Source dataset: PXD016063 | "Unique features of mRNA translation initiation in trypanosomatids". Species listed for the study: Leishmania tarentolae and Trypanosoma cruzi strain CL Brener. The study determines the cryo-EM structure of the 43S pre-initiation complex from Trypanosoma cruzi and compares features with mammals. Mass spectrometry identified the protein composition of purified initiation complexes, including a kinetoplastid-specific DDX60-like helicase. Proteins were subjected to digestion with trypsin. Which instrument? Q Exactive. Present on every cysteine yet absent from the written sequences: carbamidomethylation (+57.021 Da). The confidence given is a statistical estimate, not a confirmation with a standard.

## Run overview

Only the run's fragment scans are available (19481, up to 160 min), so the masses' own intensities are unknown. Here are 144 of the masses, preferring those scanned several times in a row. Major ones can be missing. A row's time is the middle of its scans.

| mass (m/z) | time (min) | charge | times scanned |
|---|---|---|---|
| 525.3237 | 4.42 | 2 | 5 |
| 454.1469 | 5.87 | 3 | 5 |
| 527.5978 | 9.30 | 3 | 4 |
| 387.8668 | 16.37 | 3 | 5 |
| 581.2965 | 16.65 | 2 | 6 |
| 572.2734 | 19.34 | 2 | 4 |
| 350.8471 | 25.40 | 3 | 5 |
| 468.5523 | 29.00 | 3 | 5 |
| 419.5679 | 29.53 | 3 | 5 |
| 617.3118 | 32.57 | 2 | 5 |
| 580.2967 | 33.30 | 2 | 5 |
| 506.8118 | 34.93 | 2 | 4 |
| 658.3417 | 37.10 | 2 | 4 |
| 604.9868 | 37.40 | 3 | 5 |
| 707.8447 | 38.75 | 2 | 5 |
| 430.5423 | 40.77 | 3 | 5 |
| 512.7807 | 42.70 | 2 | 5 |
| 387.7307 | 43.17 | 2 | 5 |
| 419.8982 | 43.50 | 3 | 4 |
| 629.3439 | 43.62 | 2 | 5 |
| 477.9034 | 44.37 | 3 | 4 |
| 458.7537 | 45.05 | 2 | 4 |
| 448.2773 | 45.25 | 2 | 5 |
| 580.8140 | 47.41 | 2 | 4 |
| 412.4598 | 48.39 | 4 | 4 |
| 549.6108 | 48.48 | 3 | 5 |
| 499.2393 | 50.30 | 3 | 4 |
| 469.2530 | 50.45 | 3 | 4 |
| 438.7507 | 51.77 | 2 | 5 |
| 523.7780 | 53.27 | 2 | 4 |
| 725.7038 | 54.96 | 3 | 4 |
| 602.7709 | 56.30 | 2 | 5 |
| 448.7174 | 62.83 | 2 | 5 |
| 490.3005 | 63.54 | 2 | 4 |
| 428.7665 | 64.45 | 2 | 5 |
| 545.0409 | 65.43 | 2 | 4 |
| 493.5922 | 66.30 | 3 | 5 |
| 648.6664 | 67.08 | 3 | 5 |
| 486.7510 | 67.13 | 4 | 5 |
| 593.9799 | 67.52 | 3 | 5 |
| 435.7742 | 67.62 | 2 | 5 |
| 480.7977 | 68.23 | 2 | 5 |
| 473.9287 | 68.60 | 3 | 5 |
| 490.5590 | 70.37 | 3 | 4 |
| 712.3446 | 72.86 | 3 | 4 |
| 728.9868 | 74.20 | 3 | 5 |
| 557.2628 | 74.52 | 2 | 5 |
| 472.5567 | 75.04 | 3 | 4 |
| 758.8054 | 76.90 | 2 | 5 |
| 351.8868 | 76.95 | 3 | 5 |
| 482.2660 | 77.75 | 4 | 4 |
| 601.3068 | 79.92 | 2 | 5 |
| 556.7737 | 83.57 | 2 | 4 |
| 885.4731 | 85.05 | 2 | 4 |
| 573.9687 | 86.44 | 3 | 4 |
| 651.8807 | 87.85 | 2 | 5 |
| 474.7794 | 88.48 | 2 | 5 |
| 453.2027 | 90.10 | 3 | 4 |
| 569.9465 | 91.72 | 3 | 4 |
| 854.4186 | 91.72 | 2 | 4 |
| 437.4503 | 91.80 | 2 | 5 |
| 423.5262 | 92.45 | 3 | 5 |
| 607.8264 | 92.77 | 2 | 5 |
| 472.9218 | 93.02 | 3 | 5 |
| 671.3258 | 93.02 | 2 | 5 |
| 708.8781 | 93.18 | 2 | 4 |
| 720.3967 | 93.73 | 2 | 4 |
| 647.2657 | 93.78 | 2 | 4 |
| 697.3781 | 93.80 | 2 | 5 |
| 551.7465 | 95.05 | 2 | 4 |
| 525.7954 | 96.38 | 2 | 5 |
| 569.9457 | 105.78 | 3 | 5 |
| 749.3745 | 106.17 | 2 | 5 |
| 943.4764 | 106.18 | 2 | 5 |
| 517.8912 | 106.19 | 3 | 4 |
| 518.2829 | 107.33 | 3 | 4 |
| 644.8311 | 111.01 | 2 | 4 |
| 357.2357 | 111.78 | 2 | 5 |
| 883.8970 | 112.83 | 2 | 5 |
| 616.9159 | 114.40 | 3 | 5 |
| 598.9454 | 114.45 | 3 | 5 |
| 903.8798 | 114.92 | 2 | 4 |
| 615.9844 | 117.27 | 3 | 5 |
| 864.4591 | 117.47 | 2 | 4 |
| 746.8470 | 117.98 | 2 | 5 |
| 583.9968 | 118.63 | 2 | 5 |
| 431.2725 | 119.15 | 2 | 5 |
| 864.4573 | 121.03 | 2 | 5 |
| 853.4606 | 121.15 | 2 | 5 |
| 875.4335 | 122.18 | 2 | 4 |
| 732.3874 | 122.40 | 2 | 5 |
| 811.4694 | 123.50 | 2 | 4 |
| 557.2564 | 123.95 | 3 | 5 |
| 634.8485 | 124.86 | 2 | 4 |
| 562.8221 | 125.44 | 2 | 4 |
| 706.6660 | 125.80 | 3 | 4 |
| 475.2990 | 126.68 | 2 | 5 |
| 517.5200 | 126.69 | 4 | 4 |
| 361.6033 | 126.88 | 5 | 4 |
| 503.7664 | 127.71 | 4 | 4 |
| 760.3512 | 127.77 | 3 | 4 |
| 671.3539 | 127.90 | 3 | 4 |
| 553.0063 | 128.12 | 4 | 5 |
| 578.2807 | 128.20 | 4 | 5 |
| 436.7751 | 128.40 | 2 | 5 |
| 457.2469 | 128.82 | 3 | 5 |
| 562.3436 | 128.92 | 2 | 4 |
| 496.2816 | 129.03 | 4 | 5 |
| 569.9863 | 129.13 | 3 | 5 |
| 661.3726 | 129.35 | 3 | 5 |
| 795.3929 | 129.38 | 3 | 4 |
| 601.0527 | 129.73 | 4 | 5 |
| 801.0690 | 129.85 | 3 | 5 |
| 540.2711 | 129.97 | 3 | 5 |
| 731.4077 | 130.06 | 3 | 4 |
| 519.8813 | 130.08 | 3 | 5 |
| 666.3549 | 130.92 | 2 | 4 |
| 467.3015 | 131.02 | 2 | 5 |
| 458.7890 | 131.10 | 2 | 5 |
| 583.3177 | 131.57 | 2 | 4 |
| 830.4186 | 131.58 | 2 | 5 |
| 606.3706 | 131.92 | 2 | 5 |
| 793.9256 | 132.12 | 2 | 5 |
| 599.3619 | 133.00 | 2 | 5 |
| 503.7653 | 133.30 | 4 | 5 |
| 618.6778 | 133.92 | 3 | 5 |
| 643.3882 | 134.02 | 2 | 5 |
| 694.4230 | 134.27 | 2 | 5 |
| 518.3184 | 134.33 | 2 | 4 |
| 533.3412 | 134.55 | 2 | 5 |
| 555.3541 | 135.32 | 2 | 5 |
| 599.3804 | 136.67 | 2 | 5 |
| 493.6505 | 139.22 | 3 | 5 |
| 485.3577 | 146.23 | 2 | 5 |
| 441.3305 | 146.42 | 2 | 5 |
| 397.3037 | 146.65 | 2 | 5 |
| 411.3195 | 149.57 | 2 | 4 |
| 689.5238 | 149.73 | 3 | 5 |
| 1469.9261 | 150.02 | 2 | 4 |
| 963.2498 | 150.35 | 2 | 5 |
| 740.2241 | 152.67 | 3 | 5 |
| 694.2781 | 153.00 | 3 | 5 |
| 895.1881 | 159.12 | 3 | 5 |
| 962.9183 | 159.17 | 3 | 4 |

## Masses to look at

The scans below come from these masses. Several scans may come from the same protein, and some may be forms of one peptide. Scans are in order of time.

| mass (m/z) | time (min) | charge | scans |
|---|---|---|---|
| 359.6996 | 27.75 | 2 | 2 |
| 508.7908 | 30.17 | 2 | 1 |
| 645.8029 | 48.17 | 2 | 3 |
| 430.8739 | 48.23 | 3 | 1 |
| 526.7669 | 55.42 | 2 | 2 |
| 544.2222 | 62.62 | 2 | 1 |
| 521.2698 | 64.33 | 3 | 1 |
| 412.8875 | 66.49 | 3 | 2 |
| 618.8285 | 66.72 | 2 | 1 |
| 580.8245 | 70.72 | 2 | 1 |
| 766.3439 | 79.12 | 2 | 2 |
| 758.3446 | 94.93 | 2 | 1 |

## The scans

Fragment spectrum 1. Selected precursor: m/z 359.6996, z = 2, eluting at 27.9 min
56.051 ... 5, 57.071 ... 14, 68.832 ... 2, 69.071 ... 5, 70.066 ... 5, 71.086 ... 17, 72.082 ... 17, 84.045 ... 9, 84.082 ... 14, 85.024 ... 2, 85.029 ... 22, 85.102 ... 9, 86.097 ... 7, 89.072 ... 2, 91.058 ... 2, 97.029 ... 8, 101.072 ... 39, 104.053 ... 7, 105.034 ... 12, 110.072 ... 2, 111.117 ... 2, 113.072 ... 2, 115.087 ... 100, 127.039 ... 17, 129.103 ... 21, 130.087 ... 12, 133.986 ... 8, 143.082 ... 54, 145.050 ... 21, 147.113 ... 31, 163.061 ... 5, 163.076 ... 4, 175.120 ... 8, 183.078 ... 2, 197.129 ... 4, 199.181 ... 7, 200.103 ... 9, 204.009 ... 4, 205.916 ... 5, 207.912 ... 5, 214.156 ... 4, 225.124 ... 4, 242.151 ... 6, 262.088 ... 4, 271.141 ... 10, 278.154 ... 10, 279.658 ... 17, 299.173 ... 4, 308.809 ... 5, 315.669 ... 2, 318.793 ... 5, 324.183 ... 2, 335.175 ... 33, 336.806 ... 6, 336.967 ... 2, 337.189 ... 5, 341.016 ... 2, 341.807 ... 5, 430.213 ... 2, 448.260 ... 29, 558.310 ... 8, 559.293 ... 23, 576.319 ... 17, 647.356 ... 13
Interpreted peaks:
y1 +K	147.113
y2 +M	278.154
y3 +G	335.175
y4 +L	448.260
y5 +Q	576.319
y6 +A	647.356
y6^2+	324.183
b2 +AA	143.082
b3 +Q	271.141
y1-18	129.103
y1-17	130.087
y5-17	559.293
y6-17^2+	315.669
a2	115.087
AQ internal	200.103
QL-28 internal	214.156
QL internal	242.151
QLG internal	299.173
QLGM internal	430.213
imm. Q-17	84.045
imm. K-17	84.082
imm. L/I	86.097
imm. Q	101.072
imm. M	104.053
Best candidate: AAQLGMK 0.99
Source protein: Dihydrolipoyl dehydrogenase (Tc00.1047053507089.270, Q4DWL8, Trypanosoma cruzi)

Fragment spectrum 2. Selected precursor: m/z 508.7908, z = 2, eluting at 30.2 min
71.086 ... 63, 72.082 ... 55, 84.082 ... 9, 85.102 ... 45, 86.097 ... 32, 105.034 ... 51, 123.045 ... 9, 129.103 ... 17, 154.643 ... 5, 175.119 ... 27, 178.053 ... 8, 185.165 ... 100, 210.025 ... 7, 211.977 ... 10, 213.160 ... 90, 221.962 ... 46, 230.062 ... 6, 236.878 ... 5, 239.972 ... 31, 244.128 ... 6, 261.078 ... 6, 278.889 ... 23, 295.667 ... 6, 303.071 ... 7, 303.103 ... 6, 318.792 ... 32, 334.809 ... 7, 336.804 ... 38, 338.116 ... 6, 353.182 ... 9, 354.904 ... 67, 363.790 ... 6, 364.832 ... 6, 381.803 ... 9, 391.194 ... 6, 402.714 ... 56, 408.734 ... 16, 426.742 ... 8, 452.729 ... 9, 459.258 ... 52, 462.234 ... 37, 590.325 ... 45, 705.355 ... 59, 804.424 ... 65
Interpreted peaks:
y1 +R	175.119
y3 +TD	391.194
y4 +A	462.234
y5 +K	590.325
y5^2+	295.667
y6 +D	705.355
y6^2+	353.182
y7 +V	804.424
y7^2+	402.714
y8^2+ +L	459.258
b2 +VL	213.160
a2	185.165
DK internal	244.128
imm. V	72.082
imm. K-17	84.082
imm. L/I	86.097
Best candidate: VLVDKATDR 0.99
Source protein: Dihydrolipoyl dehydrogenase (Tc00.1047053507089.270, Q4DWL8, Trypanosoma cruzi)

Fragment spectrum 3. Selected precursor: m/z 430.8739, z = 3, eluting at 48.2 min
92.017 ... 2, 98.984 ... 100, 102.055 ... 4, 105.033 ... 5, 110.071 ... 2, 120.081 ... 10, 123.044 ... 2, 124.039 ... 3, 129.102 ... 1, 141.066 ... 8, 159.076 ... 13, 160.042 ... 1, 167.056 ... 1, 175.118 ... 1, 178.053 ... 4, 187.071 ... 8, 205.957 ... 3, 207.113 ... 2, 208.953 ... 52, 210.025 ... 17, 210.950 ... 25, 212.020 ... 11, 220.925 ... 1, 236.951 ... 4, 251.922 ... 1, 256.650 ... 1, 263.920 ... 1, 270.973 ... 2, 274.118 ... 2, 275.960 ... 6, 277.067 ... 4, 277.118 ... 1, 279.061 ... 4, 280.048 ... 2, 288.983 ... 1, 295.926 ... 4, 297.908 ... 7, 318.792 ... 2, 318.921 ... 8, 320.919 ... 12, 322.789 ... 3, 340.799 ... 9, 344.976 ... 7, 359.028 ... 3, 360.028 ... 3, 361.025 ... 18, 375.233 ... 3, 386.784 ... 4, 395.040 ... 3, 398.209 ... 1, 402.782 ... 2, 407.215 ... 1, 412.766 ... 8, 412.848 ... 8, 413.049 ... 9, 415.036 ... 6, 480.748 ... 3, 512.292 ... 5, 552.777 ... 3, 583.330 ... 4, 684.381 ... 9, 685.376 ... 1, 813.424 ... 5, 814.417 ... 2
Interpreted peaks:
y1 +R	175.118
y3 +SI	375.233
y4 +H	512.292
y4^2+	256.650
y5 +A	583.330
y6 +T	684.381
y7 +E	813.424
y7^2+	407.215
y8^2+ +F	480.748
y10^2+ +GS	552.777
b2 +GE	187.071
y7-18^2+	398.209
a2	159.076
imm. E	102.055
imm. H	110.071
imm. F	120.081
Best candidate: GEGSFETAHSIR 0.99
Source protein: Dihydrolipoyl dehydrogenase (Tc00.1047053507089.270, Q4DWL8, Trypanosoma cruzi)

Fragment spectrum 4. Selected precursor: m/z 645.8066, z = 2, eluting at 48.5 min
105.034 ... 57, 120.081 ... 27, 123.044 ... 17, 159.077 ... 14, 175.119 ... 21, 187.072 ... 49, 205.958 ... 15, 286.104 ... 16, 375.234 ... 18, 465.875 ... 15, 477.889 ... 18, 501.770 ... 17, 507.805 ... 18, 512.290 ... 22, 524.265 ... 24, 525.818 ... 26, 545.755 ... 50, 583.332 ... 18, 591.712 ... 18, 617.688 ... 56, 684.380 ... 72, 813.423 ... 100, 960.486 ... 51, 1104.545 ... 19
The same neutral mass as scan 3, at another charge and at about the same time. Recurring here: that scan's b2, y1, y3, y4, y5, y6 and y7.
Interpreted peaks:
y1 +R	175.119
y3 +SI	375.234
y4 +H	512.290
y5 +A	583.332
y6 +T	684.380
y7 +E	813.423
y8 +F	960.486
y9^2+ +S	524.265
y10 +G	1104.545
b2 +GE	187.072
a2	159.077
imm. F	120.081
Best candidate: GEGSFETAHSIR 0.99
Source protein: Dihydrolipoyl dehydrogenase (Tc00.1047053507089.270, Q4DWL8, Trypanosoma cruzi)

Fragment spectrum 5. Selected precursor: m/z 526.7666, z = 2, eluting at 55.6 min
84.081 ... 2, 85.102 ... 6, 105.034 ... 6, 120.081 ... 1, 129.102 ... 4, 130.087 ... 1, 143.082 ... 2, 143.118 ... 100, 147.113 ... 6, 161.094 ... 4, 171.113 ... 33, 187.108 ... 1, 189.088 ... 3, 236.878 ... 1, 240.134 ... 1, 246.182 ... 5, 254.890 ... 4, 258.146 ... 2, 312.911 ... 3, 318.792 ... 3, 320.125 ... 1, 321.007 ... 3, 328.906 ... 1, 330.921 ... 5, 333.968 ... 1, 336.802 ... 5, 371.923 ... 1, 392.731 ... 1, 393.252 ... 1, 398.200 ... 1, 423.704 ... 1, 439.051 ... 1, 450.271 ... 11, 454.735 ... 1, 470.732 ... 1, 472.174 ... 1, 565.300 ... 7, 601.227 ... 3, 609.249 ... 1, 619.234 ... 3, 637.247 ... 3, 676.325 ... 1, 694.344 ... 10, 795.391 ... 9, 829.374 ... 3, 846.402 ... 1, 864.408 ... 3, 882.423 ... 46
Interpreted peaks:
y1 +K	147.113
y2 +V	246.182
y3 +F	393.252
y4 +G	450.271
y5 +D	565.300
y6 +E	694.344
y7 +T	795.391
y7^2+	398.200
y8 +S	882.423
b2 +AV	171.113
b3 +S	258.146
y1-18	129.102
y1-17	130.087
y8-18	864.408
b3-18	240.134
a2	143.118
ST-28 internal	161.094
VS internal	187.108
ST internal	189.088
DGF internal	320.125
imm. K-17	84.081
imm. F	120.081
Best candidate: AVSTEDGFVK 0.99
Source protein: Dihydrolipoyl dehydrogenase (Tc00.1047053507089.270, Q4DWL8, Trypanosoma cruzi)

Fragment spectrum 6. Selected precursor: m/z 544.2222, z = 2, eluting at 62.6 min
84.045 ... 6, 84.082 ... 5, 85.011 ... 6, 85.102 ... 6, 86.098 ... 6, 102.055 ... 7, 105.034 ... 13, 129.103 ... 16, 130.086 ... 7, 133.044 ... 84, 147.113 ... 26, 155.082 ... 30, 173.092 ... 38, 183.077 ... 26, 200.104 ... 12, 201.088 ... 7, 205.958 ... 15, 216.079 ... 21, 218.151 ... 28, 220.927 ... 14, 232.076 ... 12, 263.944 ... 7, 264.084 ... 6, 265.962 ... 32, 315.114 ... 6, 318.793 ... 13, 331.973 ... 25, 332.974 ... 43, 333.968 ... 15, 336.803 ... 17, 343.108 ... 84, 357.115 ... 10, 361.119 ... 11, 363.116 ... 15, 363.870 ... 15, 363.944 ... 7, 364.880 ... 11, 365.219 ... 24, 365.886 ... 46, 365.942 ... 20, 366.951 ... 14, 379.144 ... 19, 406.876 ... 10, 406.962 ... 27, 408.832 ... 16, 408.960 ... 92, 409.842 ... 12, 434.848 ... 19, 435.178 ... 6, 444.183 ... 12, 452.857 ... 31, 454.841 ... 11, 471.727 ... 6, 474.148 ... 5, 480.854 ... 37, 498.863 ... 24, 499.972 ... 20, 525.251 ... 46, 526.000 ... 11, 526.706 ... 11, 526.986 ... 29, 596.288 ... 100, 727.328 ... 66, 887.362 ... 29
Interpreted peaks:
y1 +K	147.113
y2 +A	218.151
y3 +F	365.219
y4 +C	525.251
y5 +A	596.288
y6 +M	727.328
y7 +C	887.362
y7^2+	444.183
b2 +EA	201.088
b3 +C	361.119
y1-18	129.103
y1-17	130.086
b2-18	183.077
b3-18	343.108
b4-18	474.148
a1	102.055
a2	173.092
ACM internal	363.116
ACF internal	379.144
imm. E-18	84.045
imm. K-17	84.082
imm. C(cam)	133.044
Best candidate: EACMACFAK 0.99
Source protein: Dihydrolipoyl dehydrogenase (Tc00.1047053507089.270, Q4DWL8, Trypanosoma cruzi)

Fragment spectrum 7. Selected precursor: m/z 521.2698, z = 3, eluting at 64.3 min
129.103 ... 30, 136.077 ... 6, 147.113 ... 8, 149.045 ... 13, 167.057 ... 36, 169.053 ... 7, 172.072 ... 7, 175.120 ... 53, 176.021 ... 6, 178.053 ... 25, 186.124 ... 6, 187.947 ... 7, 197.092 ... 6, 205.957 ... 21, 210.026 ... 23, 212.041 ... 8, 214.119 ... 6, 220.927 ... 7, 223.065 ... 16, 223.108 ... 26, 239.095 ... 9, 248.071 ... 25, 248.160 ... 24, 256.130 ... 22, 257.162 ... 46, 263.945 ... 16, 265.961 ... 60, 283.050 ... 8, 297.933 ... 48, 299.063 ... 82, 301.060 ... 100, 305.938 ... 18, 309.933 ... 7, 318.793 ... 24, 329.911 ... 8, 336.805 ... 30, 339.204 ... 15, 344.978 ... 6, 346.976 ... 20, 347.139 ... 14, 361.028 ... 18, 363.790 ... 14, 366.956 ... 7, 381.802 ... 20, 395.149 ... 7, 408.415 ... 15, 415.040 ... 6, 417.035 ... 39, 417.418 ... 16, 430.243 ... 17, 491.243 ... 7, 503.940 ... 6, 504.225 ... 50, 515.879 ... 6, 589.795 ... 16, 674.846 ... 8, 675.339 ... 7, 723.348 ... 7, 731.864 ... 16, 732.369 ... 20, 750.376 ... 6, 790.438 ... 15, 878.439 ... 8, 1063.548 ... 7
Interpreted peaks:
y1 +K	147.113
y2 +T	248.160
y6	750.376
y7 +Q	878.439
y9 +GK	1063.548
y10^2+ +D	589.795
y12^2+ +GL	674.846
y13^2+ +N	731.864
b2 +VN	214.119
y1-18	129.103
y6-18	732.369
y13-17^2+	723.348
b2-17	197.092
a2	186.124
Best candidate: VNGLDGKQEMLETK 0.90
Source protein: Dihydrolipoyl dehydrogenase (Tc00.1047053507089.270, Q4DWL8, Trypanosoma cruzi)

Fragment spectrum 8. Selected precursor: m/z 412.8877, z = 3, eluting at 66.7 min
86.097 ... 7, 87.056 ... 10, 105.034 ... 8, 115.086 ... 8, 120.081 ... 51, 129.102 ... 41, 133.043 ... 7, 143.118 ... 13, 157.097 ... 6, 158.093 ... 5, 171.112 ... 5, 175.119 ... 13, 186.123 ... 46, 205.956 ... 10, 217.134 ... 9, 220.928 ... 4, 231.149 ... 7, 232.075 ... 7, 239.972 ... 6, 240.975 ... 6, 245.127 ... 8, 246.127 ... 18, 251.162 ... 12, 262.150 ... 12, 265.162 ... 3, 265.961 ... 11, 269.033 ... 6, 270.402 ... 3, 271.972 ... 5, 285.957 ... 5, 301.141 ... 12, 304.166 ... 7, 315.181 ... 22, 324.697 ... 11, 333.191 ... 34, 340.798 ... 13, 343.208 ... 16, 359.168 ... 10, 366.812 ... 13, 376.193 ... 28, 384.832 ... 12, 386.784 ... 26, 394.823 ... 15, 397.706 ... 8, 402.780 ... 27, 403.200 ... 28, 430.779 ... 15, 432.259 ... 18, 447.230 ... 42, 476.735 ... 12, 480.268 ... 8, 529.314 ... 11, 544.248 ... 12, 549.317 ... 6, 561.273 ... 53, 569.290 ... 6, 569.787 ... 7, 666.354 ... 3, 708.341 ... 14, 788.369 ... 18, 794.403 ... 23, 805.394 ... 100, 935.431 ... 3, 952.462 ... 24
Interpreted peaks:
y1 +R	175.119
y2 +S	262.150
y3 +N	376.193
y4 +A	447.230
y5 +N	561.273
y6 +F	708.341
y7 +P	805.394
y7^2+	403.200
y8 +F	952.462
y8^2+	476.735
y10^2+ +GK	569.290
b2 +VG	157.097
b4 +KF	432.259
b5 +P	529.314
b5^2+	265.162
y1-17	158.093
y2-17	245.127
y3-17	359.168
y5-17	544.248
y7-17	788.369
y8-17	935.431
a2	129.102
GK internal	186.123
GKF internal	333.191
imm. N	87.056
imm. F	120.081
y10^2+ isotope	569.787
Best candidate: VGKFPFNANSR 0.99
Source protein: Dihydrolipoyl dehydrogenase (Tc00.1047053507089.270, Q4DWL8, Trypanosoma cruzi)

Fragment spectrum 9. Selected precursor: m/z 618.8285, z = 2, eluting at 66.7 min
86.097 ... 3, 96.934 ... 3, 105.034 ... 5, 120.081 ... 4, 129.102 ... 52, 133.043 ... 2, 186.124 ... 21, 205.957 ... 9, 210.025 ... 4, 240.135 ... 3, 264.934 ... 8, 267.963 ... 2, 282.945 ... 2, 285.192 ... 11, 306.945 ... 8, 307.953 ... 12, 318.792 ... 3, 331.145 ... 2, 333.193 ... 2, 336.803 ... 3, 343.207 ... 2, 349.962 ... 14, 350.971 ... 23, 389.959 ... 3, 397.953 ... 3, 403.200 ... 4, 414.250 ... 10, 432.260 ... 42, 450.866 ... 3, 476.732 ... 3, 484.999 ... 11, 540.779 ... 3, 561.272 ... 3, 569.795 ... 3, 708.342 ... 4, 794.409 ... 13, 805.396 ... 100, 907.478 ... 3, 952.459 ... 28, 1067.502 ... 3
The same neutral mass as scan 8, at another charge and at about the same time. Shared peaks include scan 8's b4, y5, y6, y7, y7^2+, y8 and y8^2+.
Interpreted peaks:
y5	561.272
y6 +F	708.342
y7 +P	805.396
y7^2+	403.200
y8 +F	952.459
y8^2+	476.732
y9^2+ +K	540.779
b3 +VGK	285.192
b4 +F	432.260
b4-18	414.250
a2	129.102
GK internal	186.124
GKF internal	333.193
imm. F	120.081
Best candidate: VGKFPFNANSR 0.99
Source protein: Dihydrolipoyl dehydrogenase (Tc00.1047053507089.270, Q4DWL8, Trypanosoma cruzi)

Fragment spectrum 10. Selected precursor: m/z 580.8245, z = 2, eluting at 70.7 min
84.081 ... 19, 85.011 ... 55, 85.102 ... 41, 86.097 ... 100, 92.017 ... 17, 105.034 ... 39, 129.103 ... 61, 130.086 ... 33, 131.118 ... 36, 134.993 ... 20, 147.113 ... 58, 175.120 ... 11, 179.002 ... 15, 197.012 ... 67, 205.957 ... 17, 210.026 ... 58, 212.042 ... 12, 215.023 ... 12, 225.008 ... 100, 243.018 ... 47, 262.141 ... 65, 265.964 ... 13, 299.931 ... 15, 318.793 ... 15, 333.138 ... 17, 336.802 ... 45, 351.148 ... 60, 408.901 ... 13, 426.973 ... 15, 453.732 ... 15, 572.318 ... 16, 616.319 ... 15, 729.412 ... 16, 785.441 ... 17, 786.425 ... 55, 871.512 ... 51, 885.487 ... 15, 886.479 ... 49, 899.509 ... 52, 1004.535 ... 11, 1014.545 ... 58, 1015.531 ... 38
Interpreted peaks:
y1 +K	147.113
y2 +D	262.141
y10	1004.535
b6	616.319
b7 +L	729.412
b8 +G	786.425
b9 +L	899.509
b10 +D	1014.545
y1-18	129.103
y1-17	130.086
a9	871.512
prec-17^2+	572.318
imm. K-17	84.081
imm. L/I	86.097
Best candidate: RPFTGGLGLDK 0.99
Source protein: Dihydrolipoyl dehydrogenase (Tc00.1047053507089.270, Q4DWL8, Trypanosoma cruzi)

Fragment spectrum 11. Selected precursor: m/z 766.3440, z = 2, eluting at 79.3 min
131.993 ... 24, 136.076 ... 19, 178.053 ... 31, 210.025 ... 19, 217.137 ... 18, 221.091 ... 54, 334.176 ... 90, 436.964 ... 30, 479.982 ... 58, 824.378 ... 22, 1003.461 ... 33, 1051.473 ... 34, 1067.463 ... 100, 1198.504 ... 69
Interpreted peaks:
y8	824.378
y11 +GGE	1067.463
y12 +M	1198.504
b2 +YG	221.091
b3 +L	334.176
y11-64	1003.461
imm. Y	136.076
Best candidate: YGLMGGEGVTM(ox)DSAK 0.90
Source protein: Dihydrolipoyl dehydrogenase (Tc00.1047053507089.270, Q4DWL8, Trypanosoma cruzi)

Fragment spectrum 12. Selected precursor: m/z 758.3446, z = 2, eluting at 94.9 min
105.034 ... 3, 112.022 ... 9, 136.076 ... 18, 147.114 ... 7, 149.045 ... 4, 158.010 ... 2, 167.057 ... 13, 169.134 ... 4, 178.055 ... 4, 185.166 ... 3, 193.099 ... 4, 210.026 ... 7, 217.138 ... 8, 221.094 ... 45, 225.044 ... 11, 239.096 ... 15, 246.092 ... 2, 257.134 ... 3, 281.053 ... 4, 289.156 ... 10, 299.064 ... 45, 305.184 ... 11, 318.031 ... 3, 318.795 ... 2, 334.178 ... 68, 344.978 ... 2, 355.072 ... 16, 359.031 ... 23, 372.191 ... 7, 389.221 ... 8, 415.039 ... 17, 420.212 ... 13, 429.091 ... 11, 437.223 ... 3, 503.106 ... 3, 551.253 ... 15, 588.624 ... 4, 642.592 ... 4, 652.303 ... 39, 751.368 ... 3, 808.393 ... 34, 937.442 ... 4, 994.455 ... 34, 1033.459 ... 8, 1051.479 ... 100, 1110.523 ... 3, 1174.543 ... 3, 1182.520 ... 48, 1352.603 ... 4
Relative to scan 11, the neutral mass is about 16.00 Da lighter. Shared peaks include that scan's b2 and b3. Moved by the same mass: that scan's y8 to 808.393, y11 to 1051.479, y12 to 1182.520.
Interpreted peaks:
y1 +K	147.114
y3 +SA	305.184
y4 +D	420.212
y5 +M	551.253
y6 +T	652.303
y7 +V	751.368
y8 +G	808.393
y9 +E	937.442
y10 +G	994.455
y11 +G	1051.479
y12 +M	1182.520
b2 +YG	221.094
b3 +L	334.178
y11-18	1033.459
a2	193.099
MGG internal	246.092
imm. Y	136.076
Best candidate: YGLMGGEGVTMDSAK 0.99
Source protein: Dihydrolipoyl dehydrogenase (Tc00.1047053507089.270, Q4DWL8, Trypanosoma cruzi)

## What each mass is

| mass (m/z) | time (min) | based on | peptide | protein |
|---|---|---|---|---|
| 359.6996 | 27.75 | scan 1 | AAQLGMK | Dihydrolipoyl dehydrogenase (Q4DWL8) |
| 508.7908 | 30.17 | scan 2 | VLVDKATDR | Dihydrolipoyl dehydrogenase (Q4DWL8) |
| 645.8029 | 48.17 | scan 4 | GEGSFETAHSIR | Dihydrolipoyl dehydrogenase (Q4DWL8) |
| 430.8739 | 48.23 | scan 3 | GEGSFETAHSIR | Dihydrolipoyl dehydrogenase (Q4DWL8) |
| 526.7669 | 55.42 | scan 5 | AVSTEDGFVK | Dihydrolipoyl dehydrogenase (Q4DWL8) |
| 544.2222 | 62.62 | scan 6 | EACMACFAK | Dihydrolipoyl dehydrogenase (Q4DWL8) |
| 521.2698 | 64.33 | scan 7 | VNGLDGKQEMLETK | Dihydrolipoyl dehydrogenase (Q4DWL8) |
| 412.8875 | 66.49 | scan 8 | VGKFPFNANSR | Dihydrolipoyl dehydrogenase (Q4DWL8) |
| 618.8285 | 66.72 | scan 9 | VGKFPFNANSR | Dihydrolipoyl dehydrogenase (Q4DWL8) |
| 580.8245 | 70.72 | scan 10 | RPFTGGLGLDK | Dihydrolipoyl dehydrogenase (Q4DWL8) |
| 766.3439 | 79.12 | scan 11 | YGLMGGEGVTM(ox)DSAK | Dihydrolipoyl dehydrogenase (Q4DWL8) |
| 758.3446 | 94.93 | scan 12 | YGLMGGEGVTMDSAK | Dihydrolipoyl dehydrogenase (Q4DWL8) |

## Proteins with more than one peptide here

- Scans 1, 2, 3, 4, 5, 6, 7, 8, 9, 10, 11 and 12: 9 peptides of Dihydrolipoyl dehydrogenase (Tc00.1047053507089.270, Q4DWL8, Trypanosoma cruzi). These scans cover residues 30-36, 78-92, 122-147, 284-294, 387-397, 400-418 and 465-473 of its 477 residues.